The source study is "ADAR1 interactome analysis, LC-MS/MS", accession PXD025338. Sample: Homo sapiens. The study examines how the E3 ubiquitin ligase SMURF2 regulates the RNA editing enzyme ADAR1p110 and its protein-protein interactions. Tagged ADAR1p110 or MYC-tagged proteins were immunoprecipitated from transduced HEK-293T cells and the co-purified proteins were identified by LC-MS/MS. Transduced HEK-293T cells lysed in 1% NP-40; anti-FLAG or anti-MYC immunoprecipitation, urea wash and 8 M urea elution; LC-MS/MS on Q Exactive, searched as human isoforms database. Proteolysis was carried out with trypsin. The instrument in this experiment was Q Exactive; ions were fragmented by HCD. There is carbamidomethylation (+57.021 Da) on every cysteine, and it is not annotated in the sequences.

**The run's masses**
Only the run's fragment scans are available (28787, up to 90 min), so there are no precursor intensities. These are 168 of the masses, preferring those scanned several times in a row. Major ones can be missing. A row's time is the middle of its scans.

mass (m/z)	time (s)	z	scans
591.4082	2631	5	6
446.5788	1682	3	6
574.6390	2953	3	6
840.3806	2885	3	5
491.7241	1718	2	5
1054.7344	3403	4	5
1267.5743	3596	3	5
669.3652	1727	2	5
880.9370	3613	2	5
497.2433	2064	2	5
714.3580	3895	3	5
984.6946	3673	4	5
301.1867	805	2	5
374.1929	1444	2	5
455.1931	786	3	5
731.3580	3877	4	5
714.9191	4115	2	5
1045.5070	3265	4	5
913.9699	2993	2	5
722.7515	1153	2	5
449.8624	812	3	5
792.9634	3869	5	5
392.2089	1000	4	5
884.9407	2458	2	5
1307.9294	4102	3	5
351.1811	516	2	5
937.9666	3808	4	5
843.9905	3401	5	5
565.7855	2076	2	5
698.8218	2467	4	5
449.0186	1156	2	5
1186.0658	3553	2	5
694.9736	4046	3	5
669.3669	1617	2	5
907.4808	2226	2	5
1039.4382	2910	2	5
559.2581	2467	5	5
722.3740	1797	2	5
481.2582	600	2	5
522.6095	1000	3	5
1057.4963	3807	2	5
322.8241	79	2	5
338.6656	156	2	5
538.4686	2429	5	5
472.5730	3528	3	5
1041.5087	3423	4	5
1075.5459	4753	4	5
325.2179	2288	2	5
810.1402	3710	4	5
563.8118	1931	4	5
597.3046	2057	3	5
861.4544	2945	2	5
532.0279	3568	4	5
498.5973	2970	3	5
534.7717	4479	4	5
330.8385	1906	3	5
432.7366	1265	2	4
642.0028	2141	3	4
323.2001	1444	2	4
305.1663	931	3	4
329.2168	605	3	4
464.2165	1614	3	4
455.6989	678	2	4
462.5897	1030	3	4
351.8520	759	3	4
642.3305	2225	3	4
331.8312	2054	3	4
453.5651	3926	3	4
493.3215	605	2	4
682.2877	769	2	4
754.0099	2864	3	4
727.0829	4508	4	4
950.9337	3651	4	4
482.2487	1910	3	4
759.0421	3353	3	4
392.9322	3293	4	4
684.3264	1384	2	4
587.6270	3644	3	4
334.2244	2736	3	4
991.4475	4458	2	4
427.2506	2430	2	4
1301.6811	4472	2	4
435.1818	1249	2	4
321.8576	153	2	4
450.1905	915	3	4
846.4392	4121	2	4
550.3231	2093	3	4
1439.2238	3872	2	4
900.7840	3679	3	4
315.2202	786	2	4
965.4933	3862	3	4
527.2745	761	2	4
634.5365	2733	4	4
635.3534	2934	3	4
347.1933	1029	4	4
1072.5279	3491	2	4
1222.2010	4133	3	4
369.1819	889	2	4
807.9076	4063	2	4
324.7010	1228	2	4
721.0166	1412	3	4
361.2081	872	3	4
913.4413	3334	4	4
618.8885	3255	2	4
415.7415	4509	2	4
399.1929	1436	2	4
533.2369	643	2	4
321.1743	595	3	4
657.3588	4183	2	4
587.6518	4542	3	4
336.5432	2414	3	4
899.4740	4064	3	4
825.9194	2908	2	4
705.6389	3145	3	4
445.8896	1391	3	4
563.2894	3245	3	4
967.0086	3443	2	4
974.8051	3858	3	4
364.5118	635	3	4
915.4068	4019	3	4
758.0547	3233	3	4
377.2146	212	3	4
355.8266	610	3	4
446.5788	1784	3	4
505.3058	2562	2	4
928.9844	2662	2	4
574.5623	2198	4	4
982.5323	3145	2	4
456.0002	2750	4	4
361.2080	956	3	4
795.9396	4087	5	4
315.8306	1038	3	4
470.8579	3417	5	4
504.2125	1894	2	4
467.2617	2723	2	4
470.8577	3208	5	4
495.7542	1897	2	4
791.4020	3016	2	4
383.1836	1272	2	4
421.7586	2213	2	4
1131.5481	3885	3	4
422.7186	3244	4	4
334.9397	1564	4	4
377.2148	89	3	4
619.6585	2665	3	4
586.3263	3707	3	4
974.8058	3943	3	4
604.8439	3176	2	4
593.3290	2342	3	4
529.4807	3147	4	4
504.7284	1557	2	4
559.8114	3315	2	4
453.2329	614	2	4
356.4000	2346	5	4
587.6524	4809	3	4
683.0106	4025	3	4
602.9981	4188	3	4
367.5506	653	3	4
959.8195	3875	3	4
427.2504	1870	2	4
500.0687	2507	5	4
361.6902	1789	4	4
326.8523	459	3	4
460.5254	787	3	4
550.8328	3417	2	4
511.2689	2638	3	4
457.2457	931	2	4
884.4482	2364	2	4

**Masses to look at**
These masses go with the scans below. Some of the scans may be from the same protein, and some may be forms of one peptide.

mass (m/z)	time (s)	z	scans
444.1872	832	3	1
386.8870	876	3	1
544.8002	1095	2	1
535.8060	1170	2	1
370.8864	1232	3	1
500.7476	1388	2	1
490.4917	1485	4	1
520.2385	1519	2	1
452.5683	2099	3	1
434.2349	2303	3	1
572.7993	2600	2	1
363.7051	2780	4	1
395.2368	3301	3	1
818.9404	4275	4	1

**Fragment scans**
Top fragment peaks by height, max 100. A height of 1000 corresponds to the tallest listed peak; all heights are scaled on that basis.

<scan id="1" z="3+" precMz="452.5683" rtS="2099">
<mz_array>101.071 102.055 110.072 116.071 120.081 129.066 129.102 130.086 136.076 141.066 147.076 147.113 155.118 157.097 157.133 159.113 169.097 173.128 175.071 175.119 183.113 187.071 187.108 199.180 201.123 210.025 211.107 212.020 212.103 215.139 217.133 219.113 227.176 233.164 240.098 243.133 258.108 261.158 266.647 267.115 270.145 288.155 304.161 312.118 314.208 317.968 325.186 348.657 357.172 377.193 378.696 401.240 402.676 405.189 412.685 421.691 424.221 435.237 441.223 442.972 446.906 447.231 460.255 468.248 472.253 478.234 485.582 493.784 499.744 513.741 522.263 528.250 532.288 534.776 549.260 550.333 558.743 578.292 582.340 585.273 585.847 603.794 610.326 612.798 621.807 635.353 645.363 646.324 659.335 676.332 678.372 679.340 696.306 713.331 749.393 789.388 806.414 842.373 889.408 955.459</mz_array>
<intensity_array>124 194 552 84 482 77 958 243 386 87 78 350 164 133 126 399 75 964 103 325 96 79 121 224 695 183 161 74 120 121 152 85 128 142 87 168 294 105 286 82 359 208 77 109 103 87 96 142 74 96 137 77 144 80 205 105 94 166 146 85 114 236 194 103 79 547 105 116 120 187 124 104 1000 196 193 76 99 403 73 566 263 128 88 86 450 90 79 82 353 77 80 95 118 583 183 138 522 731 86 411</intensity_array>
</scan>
Top candidate: LSSLLEQGSHER
Certainty: very strong, 99%
From: Zinc finger and BTB domain-containing protein 21 (ZBTB21, Q9ULJ3)
Peak identities: 175.12 is y1 | 304.16 is y2 | 441.22 is y3 | 528.25 is y4 | 585.27 is y5 | 713.33 is y6 | 357.17 is y6²⁺ | 842.37 is y7 | 421.69 is y7²⁺ | 955.46 is y8 | 478.23 is y8²⁺ | 534.78 is y9²⁺ | 578.29 is y10²⁺ | 621.81 is y11²⁺ | 201.12 is b2 | 288.16 is b3 | 401.24 is b4 | 696.31 is y6-NH3 | 348.66 is y6-NH3²⁺ | 412.69 is y7-H2O²⁺ | 612.80 is y11-H2O²⁺ | 183.11 is b2-H2O | 270.15 is b3-H2O | 173.13 is a2 | 314.21 is internal-SLL | 101.07 is Q immonium | 102.06 is E immonium | 110.07 is H immonium

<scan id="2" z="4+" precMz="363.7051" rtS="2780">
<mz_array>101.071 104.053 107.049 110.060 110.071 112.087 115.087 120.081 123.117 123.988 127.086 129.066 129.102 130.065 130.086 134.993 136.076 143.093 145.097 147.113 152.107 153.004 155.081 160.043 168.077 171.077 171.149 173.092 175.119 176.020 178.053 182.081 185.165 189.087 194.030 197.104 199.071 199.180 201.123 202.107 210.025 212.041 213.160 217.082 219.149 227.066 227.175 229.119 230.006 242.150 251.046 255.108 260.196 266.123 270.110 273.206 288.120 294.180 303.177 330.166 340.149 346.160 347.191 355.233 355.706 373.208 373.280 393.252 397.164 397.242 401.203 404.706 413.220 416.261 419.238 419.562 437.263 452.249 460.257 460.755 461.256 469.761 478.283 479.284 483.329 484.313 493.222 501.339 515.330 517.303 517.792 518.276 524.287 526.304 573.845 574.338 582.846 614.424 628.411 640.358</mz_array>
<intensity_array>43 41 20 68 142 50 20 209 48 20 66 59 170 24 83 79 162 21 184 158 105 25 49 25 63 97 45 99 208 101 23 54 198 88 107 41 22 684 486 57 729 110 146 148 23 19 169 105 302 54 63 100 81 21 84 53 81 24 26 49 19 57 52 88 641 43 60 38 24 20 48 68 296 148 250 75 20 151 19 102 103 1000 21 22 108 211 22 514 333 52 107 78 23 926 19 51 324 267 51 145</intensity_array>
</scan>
Top candidate: ATDLILDHIRER
Certainty: very strong, 99%
From: Peptidyl-tRNA hydrolase (PTRH1, Q86Y79)
Peak identities: 175.12 is y1 | 460.26 is y3 | 355.71 is y5²⁺ | 413.22 is y6²⁺ | 469.76 is y7²⁺ | 526.30 is y8²⁺ | 582.85 is y9²⁺ | 640.36 is y10²⁺ | 173.09 is b2 | 288.12 is b3 | 401.20 is b4 | 347.19 is y5-NH3²⁺ | 404.71 is y6-NH3²⁺ | 460.76 is y7-H2O²⁺ | 517.30 is y8-H2O²⁺ | 517.79 is y8-NH3²⁺ | 573.85 is y9-H2O²⁺ | 574.34 is y9-NH3²⁺ | 155.08 is b2-H2O | 270.11 is b3-H2O | 145.10 is a2 | 373.21 is a4 | 330.17 is internal-TDL | 110.07 is H immonium | 112.09 is R-NH3 immonium | 461.26 is y7-H2O²⁺ M+1

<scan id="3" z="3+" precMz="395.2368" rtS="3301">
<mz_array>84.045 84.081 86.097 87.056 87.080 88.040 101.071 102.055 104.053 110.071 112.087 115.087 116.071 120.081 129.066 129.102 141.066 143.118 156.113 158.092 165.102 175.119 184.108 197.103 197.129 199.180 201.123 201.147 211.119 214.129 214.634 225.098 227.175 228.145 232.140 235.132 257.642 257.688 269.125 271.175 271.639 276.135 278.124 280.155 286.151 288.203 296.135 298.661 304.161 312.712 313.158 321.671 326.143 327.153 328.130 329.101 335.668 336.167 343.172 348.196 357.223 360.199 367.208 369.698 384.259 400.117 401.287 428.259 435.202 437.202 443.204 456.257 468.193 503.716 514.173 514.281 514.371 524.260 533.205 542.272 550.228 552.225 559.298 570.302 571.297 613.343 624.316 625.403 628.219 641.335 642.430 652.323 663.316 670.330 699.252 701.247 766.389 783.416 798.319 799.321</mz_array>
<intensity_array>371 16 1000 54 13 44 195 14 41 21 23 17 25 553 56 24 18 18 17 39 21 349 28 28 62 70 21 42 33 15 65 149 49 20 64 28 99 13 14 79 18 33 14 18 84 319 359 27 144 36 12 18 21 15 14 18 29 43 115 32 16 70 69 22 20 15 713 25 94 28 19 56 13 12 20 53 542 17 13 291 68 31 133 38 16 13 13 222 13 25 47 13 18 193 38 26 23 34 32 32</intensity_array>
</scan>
Top candidate: SHAVFQIILR
Certainty: very strong, 99%
From: Kinesin-like protein KIF2A (KIF2A, O00139)
Peak identities: 175.12 is y1 | 288.20 is y2 | 401.29 is y3 | 201.15 is y3²⁺ | 514.37 is y4 | 257.69 is y4²⁺ | 642.43 is y5 | 225.10 is b2 | 296.14 is b3 | 542.27 is b5 | 271.64 is b5²⁺ | 670.33 is b6 | 335.67 is b6²⁺ | 783.42 is b7 | 158.09 is y1-NH3 | 271.18 is y2-NH3 | 384.26 is y3-NH3 | 625.40 is y5-NH3 | 278.12 is b3-H2O | 524.26 is b5-H2O | 652.32 is b6-H2O | 327.15 is b6-NH3²⁺ | 766.39 is b7-NH3 | 197.10 is a2 | 199.18 is internal-II-CO | 227.18 is internal-II | 276.14 is internal-FQ | 84.05 is Q-NH3 immonium | 86.10 is L/I immonium | 101.07 is Q immonium | 110.07 is H immonium | 112.09 is R-NH3 immonium | 120.08 is F immonium

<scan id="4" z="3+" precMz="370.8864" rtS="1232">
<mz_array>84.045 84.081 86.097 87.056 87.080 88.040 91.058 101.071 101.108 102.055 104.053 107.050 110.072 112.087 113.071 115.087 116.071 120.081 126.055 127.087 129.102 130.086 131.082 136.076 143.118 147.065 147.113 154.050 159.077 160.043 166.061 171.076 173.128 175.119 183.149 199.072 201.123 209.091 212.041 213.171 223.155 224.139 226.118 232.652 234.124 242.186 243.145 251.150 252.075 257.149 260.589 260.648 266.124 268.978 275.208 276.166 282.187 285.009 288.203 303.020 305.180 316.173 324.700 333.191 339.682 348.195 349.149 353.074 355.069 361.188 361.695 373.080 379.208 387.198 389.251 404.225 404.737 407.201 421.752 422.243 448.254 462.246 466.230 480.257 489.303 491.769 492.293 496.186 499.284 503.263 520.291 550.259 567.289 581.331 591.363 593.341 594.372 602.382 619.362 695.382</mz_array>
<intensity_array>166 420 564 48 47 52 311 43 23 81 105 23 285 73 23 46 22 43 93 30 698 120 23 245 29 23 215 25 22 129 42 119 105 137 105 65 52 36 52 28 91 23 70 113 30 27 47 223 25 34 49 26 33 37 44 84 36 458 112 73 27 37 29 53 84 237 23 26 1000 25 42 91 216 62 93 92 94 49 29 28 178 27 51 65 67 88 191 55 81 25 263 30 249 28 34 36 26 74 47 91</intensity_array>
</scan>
Top candidate: LHQLVMNKK
Certainty: very strong, 99%
From: Afadin- and alpha-actinin-binding protein (SSX2IP, Q9Y2D8)
Peak identities: 147.11 is y1 | 275.21 is y2 | 389.25 is y3 | 520.29 is y4 | 260.65 is y4²⁺ | 619.36 is y5 | 499.28 is y8²⁺ | 333.19 is y8³⁺ | 251.15 is b2 | 379.21 is b3 | 492.29 is b4 | 591.36 is b5 | 129.10 is y1-H2O | 130.09 is y1-NH3 | 503.26 is y4-NH3 | 422.24 is y7-NH3²⁺ | 223.16 is a2 | 84.05 is Q-NH3 immonium | 84.08 is K-NH3 immonium | 86.10 is L/I immonium | 87.06 is N immonium | 101.07 is Q immonium | 101.11 is K immonium | 104.05 is M immonium | 110.07 is H immonium

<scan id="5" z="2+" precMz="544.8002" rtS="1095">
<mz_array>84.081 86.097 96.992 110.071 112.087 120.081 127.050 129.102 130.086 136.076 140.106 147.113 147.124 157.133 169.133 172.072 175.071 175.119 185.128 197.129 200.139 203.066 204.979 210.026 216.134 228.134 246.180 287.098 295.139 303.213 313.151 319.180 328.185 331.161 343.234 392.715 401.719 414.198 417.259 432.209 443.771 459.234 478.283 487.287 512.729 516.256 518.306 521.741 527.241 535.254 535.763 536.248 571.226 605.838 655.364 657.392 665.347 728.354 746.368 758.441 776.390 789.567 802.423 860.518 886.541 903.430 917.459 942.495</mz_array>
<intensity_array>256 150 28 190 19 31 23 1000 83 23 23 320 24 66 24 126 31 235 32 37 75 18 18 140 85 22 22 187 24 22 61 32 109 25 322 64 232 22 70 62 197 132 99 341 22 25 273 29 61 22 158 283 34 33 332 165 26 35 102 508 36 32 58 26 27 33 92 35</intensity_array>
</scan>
Top candidate: DSKTSQVPVK
Certainty: very strong, 99%
From: BTB/POZ domain-containing protein KCTD5 (KCTD5, Q9NXV2)
Peak identities: 147.11 is y1 | 246.18 is y2 | 343.23 is y3 | 657.39 is y6 | 758.44 is y7 | 886.54 is y8 | 443.77 is y8²⁺ | 487.29 is y9²⁺ | 203.07 is b2 | 331.16 is b3 | 432.21 is b4 | 746.37 is b7 | 942.50 is b9 | 129.10 is y1-H2O | 130.09 is y1-NH3 | 478.28 is y9-H2O²⁺ | 313.15 is b3-H2O | 414.20 is b4-H2O | 728.35 is b7-H2O | 175.07 is a2 | 84.08 is K-NH3 immonium

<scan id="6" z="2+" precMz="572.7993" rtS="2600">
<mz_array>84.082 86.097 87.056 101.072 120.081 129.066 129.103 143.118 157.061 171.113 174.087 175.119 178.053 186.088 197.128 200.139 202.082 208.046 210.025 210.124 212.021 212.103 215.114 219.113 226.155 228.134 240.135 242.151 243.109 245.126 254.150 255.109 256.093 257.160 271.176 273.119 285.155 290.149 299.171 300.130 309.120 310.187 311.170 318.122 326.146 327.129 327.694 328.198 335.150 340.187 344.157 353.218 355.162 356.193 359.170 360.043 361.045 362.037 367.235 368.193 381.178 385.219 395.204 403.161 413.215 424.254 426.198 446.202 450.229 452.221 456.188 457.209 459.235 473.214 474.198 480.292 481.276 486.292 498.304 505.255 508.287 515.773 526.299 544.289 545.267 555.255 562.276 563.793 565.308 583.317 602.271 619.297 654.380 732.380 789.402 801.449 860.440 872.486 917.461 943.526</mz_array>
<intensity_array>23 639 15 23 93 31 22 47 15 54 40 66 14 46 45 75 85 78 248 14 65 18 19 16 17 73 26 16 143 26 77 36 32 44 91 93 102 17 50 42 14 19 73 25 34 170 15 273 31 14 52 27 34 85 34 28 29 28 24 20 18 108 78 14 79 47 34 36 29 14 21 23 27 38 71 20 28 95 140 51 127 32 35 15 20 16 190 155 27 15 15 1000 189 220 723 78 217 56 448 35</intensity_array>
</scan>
Top candidate: GGIGAGLGGGLCR
Certainty: very strong, 99%
From: BTB/POZ domain-containing protein KCTD5 (KCTD5, Q9NXV2)
Peak identities: 175.12 is y1 | 335.15 is y2 | 505.26 is y4 | 562.28 is y5 | 619.30 is y6 | 732.38 is y7 | 789.40 is y8 | 395.20 is y8²⁺ | 860.44 is y9 | 917.46 is y10 | 459.24 is y10²⁺ | 515.77 is y11²⁺ | 544.29 is y12²⁺ | 228.13 is b3 | 285.16 is b4 | 356.19 is b5 | 413.22 is b6 | 526.30 is b7 | 583.32 is b8 | 318.12 is y2-NH3 | 602.27 is y6-NH3 | 210.12 is b3-H2O | 508.29 is b7-H2O | 565.31 is b8-H2O | 87.06 is a2 | 200.14 is a3 | 257.16 is a4 | 328.20 is a5 | 385.22 is a6 | 498.30 is a7 | 563.79 is parent-H2O²⁺ | 101.07 is internal-GA-CO | 129.07 is internal-GA | 143.12 is internal-GI-CO | 171.11 is internal-GI | 186.09 is internal-GAG | 242.15 is internal-IGA | 299.17 is internal-GIGA | 86.10 is L/I immonium

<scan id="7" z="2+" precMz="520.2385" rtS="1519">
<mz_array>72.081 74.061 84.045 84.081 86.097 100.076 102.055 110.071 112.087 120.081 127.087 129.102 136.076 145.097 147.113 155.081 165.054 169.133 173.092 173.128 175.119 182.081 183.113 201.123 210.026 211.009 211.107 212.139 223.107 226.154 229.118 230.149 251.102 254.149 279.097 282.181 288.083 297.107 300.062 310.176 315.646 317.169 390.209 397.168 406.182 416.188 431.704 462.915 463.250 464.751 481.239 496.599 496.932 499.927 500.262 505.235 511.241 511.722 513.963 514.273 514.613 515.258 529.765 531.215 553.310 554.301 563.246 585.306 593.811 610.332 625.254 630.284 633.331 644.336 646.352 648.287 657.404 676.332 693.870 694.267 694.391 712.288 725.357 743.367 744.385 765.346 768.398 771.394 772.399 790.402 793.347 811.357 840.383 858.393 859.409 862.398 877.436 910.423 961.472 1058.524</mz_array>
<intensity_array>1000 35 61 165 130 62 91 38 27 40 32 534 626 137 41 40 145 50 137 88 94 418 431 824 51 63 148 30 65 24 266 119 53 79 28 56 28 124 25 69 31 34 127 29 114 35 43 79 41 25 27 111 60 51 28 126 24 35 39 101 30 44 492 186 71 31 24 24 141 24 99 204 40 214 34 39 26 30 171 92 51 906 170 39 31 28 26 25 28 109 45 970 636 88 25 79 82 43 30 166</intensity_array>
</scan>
Top candidate: EVVSRGDDY
Certainty: very strong, 99%
From: Methionine aminopeptidase 2 (METAP2, P50579)
Peak identities: 182.08 is y1 | 297.11 is y2 | 625.25 is y5 | 712.29 is y6 | 811.36 is y7 | 406.18 is y7²⁺ | 910.42 is y8 | 229.12 is b2 | 743.37 is b7 | 858.39 is b8 | 279.10 is y2-H2O | 793.35 is y7-H2O | 211.11 is b2-H2O | 310.18 is b3-H2O | 553.31 is b5-H2O | 610.33 is b6-H2O | 725.36 is b7-H2O | 840.38 is b8-H2O | 102.06 is a1 | 201.12 is a2 | 511.72 is parent-NH3²⁺ | 288.08 is internal-GDD | 416.19 is internal-SRGD | 72.08 is V immonium | 84.05 is E-H2O immonium | 112.09 is R-NH3 immonium | 136.08 is Y immonium

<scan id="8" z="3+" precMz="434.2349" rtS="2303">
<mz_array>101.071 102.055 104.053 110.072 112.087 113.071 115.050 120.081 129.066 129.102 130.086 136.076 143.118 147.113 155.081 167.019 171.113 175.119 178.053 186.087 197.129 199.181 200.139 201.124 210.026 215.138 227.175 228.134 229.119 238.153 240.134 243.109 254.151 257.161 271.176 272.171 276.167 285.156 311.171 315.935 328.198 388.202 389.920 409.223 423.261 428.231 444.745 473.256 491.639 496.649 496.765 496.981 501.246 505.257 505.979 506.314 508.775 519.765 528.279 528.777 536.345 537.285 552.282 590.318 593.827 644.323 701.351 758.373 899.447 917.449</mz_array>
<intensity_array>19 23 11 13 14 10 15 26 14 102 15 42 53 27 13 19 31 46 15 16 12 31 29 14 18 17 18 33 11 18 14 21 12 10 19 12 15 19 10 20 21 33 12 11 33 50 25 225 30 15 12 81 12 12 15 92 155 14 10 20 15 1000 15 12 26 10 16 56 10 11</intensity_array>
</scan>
Against scan 6, the neutral mass is about 156.10 Da heavier. The peaks in common include that scan's b3, b4 and y1. Moved by the same mass, divided by the ion's charge: that scan's y8²⁺ to 473.26 (y9²⁺ here), y10²⁺ to 537.29 (y11²⁺ here), y11²⁺ to 593.83 (y12²⁺ here).
Top candidate: GGIGAGLGGGLCRR
Certainty: very strong, 99%
From: BTB/POZ domain-containing protein KCTD5 (KCTD5, Q9NXV2)
Peak identities: 175.12 is y1 | 388.20 is y7²⁺ | 444.75 is y8²⁺ | 473.26 is y9²⁺ | 508.78 is y10²⁺ | 537.29 is y11²⁺ | 593.83 is y12²⁺ | 115.05 is b2 | 228.13 is b3 | 285.16 is b4 | 644.32 is y5-NH3 | 701.35 is y6-NH3 | 758.37 is y7-NH3 | 528.78 is y11-NH3²⁺ | 200.14 is a3 | 257.16 is a4 | 428.23 is parent-H2O³⁺ | 101.07 is internal-GA-CO | 129.07 is internal-GA | 143.12 is internal-GI-CO | 171.11 is internal-GI | 186.09 is internal-GAG | 112.09 is R-NH3 immonium

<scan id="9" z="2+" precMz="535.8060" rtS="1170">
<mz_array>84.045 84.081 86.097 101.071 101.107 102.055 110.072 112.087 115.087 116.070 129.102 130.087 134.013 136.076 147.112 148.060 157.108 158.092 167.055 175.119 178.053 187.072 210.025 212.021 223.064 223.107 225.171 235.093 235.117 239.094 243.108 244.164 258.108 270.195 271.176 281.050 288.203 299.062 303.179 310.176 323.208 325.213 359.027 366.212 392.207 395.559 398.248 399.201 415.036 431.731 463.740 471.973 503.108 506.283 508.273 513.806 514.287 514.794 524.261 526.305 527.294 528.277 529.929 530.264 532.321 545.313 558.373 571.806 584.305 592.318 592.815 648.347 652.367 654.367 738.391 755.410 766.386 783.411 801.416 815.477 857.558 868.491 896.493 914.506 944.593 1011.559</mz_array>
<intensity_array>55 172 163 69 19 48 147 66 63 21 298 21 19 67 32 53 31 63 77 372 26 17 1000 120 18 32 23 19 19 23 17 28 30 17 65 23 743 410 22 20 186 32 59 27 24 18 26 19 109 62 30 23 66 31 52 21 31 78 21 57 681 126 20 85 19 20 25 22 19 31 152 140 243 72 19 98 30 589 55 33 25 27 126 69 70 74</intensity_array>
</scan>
Top candidate: RLQQQELR
Certainty: very strong, 99%
From: Kinesin-like protein KIF2A (KIF2A, O00139)
Peak identities: 175.12 is y1 | 288.20 is y2 | 545.31 is y4 | 801.42 is y6 | 914.51 is y7 | 270.20 is b2 | 398.25 is b3 | 526.31 is b4 | 654.37 is b5 | 783.41 is b6 | 392.21 is b6²⁺ | 896.49 is b7 | 157.11 is y1-H2O | 158.09 is y1-NH3 | 271.18 is y2-NH3 | 528.28 is y4-NH3 | 766.39 is b6-NH3 | 755.41 is a6 | 527.29 is parent-NH3²⁺ | 84.05 is E-H2O immonium | 86.10 is L/I immonium | 101.07 is Q immonium | 102.06 is E immonium | 112.09 is R-NH3 immonium

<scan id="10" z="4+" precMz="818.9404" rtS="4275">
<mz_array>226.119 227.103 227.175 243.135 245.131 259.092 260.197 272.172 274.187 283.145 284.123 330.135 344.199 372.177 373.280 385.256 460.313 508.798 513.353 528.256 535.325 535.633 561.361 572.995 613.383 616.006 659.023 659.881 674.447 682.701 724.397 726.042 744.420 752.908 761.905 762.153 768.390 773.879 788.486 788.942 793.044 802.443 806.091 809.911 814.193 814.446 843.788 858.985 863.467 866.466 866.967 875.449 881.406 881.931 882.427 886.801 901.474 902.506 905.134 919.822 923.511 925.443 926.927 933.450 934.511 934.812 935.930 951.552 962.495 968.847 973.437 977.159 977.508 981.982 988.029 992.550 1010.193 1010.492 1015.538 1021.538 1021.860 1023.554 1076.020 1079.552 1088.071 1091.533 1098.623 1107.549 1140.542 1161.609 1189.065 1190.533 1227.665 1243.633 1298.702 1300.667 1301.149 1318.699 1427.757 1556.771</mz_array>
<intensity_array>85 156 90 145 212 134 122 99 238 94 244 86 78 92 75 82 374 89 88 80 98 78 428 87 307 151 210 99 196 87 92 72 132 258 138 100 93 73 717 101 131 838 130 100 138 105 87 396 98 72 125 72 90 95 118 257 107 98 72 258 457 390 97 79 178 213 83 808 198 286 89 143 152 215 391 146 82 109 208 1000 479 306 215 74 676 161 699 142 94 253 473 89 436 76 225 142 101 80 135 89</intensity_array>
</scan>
Top candidate: HGKLVINKDLAEEGVLEEAEFYNITSLIK
Certainty: very strong, 99%
From: BTB/POZ domain-containing protein KCTD5 (KCTD5, Q9NXV2)
Peak identities: 260.20 is y2 | 373.28 is y3 | 460.31 is y4 | 561.36 is y5 | 674.45 is y6 | 788.49 is y7 | 951.55 is y8 | 1098.62 is y9 | 1227.67 is y10 | 1298.70 is y11 | 1427.76 is y12 | 1556.77 is y13 | 659.88 is b12²⁺ | 724.40 is b13²⁺ | 752.91 is b14²⁺ | 802.44 is b15²⁺ | 858.99 is b16²⁺ | 573.00 is b16³⁺ | 923.51 is b17²⁺ | 616.01 is b17³⁺ | 988.03 is b18²⁺ | 659.02 is b18³⁺ | 1023.55 is b19²⁺ | 682.70 is b19³⁺ | 1088.07 is b20²⁺ | 1161.61 is b21²⁺ | 1079.55 is b20-NH3²⁺ | 814.45 is parent-H2O⁴⁺ | 227.18 is internal-LI | 243.14 is internal-LE | 259.09 is internal-EE | 372.18 is internal-LEE

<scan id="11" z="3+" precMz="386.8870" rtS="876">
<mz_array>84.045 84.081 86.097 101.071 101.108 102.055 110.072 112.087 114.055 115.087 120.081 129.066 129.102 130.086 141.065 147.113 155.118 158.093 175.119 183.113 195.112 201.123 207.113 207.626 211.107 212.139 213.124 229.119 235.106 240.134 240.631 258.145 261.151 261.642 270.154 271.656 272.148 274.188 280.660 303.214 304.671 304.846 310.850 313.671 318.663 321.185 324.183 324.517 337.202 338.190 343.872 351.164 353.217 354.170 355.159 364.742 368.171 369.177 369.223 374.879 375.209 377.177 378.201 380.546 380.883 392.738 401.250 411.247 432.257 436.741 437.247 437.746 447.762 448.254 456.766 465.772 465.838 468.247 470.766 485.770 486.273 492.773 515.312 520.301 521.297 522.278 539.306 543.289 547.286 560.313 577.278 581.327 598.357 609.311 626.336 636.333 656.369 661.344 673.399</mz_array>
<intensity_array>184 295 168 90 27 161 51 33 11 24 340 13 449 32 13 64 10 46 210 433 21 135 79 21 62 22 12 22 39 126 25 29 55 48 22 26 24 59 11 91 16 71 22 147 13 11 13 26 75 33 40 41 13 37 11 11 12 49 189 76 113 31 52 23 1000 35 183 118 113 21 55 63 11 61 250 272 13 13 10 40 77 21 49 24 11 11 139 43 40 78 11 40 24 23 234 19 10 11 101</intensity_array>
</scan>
Top candidate: EVEKLQEKR
Certainty: very strong, 99%
From: Kinesin-like protein KIF2A (KIF2A, O00139)
Peak identities: 175.12 is y1 | 303.21 is y2 | 432.26 is y3 | 560.31 is y4 | 280.66 is y4²⁺ | 673.40 is y5 | 337.20 is y5²⁺ | 401.25 is y6²⁺ | 465.77 is y7²⁺ | 310.85 is y7³⁺ | 515.31 is y8²⁺ | 343.87 is y8³⁺ | 229.12 is b2 | 492.77 is b8²⁺ | 158.09 is y1-NH3 | 207.63 is y3-H2O²⁺ | 543.29 is y4-NH3 | 271.66 is y4-H2O²⁺ | 272.15 is y4-NH3²⁺ | 656.37 is y5-NH3 | 392.74 is y6-NH3²⁺ | 456.77 is y7-H2O²⁺ | 211.11 is b2-H2O | 468.25 is b4-H2O | 581.33 is b5-H2O | 102.06 is a1 | 201.12 is a2 | 380.88 is parent-H2O³⁺ | 240.13 is internal-EK-H2O | 258.15 is internal-EK | 84.05 is E-H2O immonium | 84.08 is K-NH3 immonium | 86.10 is L/I immonium | 101.07 is Q immonium | 101.11 is K immonium | 112.09 is R-NH3 immonium

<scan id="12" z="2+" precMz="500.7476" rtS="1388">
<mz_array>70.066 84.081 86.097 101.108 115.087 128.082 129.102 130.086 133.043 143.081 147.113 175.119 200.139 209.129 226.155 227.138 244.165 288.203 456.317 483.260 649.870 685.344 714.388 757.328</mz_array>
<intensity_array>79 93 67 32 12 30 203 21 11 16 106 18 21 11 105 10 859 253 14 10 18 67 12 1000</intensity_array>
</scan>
Top candidate: [-17.0265]-QTLCRDPK
Certainty: strong, 90%
From: BTB/POZ domain-containing protein KCTD5 (KCTD5, Q9NXV2)
Peak identities: 147.11 is y1 | 244.17 is y2 | 757.33 is b6 | 129.10 is y1-H2O | 130.09 is y1-NH3 | 226.16 is y2-H2O | 227.14 is y2-NH3 | 70.07 is P immonium | 84.08 is K-NH3 immonium | 86.10 is L/I immonium | 101.11 is K immonium | 133.04 is C(cam) immonium

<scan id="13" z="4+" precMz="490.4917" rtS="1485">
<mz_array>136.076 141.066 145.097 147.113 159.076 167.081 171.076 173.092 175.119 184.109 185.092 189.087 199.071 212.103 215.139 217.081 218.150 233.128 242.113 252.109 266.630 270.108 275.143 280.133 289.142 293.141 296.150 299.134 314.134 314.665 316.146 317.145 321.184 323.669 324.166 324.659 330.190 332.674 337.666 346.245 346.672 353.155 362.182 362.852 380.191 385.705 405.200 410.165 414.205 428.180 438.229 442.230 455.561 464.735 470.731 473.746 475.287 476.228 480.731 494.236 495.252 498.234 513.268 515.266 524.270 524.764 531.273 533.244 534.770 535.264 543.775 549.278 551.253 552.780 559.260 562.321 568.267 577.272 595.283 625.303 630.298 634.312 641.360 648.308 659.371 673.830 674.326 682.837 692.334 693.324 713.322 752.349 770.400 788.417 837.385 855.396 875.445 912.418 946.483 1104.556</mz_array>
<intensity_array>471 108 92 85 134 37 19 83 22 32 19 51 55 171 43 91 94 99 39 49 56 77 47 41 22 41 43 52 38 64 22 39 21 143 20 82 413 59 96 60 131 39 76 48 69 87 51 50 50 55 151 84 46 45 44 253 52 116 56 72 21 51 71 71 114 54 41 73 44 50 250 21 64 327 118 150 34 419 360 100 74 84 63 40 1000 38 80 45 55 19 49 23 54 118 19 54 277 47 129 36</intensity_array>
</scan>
Top candidate: ELHNTPYGTASEPSEKAK
Certainty: very strong, 99%
From: BTB/POZ domain-containing protein KCTD5 (KCTD5, Q9NXV2)
Peak identities: 147.11 is y1 | 218.15 is y2 | 346.25 is y3 | 475.29 is y4 | 562.32 is y5 | 659.37 is y6 | 330.19 is y6²⁺ | 788.42 is y7 | 875.45 is y8 | 438.23 is y8²⁺ | 946.48 is y9 | 473.75 is y9²⁺ | 524.27 is y10²⁺ | 1104.56 is y11 | 552.78 is y11²⁺ | 634.31 is y12²⁺ | 682.84 is y13²⁺ | 455.56 is y13³⁺ | 380.19 is b3 | 494.24 is b4 | 595.28 is b5 | 692.33 is b6 | 346.67 is b6²⁺ | 855.40 is b7 | 912.42 is b8 | 641.36 is y6-H2O | 321.18 is y6-H2O²⁺ | 770.40 is y7-H2O | 385.71 is y7-H2O²⁺ | 464.74 is y9-H2O²⁺ | 515.27 is y10-H2O²⁺ | 543.78 is y11-H2O²⁺ | 625.30 is y12-H2O²⁺ | 673.83 is y13-H2O²⁺ | 362.18 is b3-H2O | 476.23 is b4-H2O | 577.27 is b5-H2O | 289.14 is b5-H2O²⁺ | 674.33 is b6-H2O | 337.67 is b6-H2O²⁺ | 837.39 is b7-H2O | 498.23 is b9-H2O²⁺ | 215.14 is a2 | 141.07 is internal-GT-H2O | 145.10 is internal-TA-CO | 159.08 is internal-GT | 167.08 is internal-PS-H2O | 173.09 is internal-TA | 185.09 is internal-PS | 189.09 is internal-SE-CO | 199.07 is internal-SE-H2O | 217.08 is internal-SE | 252.11 is internal-HN | 314.13 is internal-SEP | 317.15 is internal-GTAS | 353.16 is internal-HNT | 442.23 is internal-PSEK | 513.27 is internal-PSEKA | 136.08 is Y immonium

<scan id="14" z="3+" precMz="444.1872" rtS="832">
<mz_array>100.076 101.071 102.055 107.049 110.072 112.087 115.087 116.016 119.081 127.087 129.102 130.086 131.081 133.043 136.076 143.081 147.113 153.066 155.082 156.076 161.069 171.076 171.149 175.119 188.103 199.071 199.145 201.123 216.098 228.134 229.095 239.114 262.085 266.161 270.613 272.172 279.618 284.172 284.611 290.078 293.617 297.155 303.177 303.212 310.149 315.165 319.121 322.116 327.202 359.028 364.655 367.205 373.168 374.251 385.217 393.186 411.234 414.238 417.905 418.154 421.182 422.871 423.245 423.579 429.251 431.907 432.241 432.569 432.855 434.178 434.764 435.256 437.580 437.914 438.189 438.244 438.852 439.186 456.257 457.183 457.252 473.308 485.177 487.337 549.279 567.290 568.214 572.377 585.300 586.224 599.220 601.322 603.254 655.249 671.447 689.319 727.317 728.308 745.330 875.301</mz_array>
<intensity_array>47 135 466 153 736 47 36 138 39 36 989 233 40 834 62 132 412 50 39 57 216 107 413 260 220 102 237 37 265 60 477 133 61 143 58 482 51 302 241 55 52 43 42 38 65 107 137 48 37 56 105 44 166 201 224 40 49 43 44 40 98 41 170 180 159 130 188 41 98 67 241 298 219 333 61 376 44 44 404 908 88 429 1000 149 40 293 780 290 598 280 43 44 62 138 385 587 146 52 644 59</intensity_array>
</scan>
Top candidate: unassigned

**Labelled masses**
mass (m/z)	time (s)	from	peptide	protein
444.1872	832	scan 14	unlabelled	-
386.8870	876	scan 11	EVEKLQEKR	KIF2A
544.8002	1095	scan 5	DSKTSQVPVK	KCTD5
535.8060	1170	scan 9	RLQQQELR	KIF2A
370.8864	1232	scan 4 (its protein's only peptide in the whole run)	LHQLVMNKK	SSX2IP (rests on one peptide)
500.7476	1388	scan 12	[-17.0265]-QTLCRDPK	KCTD5
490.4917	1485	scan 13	ELHNTPYGTASEPSEKAK	KCTD5
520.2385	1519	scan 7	EVVSRGDDY	METAP2
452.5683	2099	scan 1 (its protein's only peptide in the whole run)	LSSLLEQGSHER	ZBTB21 (rests on one peptide)
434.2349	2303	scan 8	GGIGAGLGGGLCRR	KCTD5
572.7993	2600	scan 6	GGIGAGLGGGLCR	KCTD5
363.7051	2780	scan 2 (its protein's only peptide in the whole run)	ATDLILDHIRER	PTRH1 (rests on one peptide)
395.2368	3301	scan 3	SHAVFQIILR	KIF2A
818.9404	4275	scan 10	HGKLVINKDLAEEGVLEEAEFYNITSLIK	KCTD5

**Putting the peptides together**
- Scans 3, 9 and 11: 3 peptides of Kinesin-like protein KIF2A (KIF2A, O00139). These scans cover residues 162-170, 174-181 and 435-444 of its 706 residues.
- Scans 5, 6, 8, 10, 12 and 13: 6 peptides of BTB/POZ domain-containing protein KCTD5 (KCTD5, Q9NXV2). These scans cover residues 14-27, 60-67, 108-136, 146-155 and 208-225 of its 234 residues.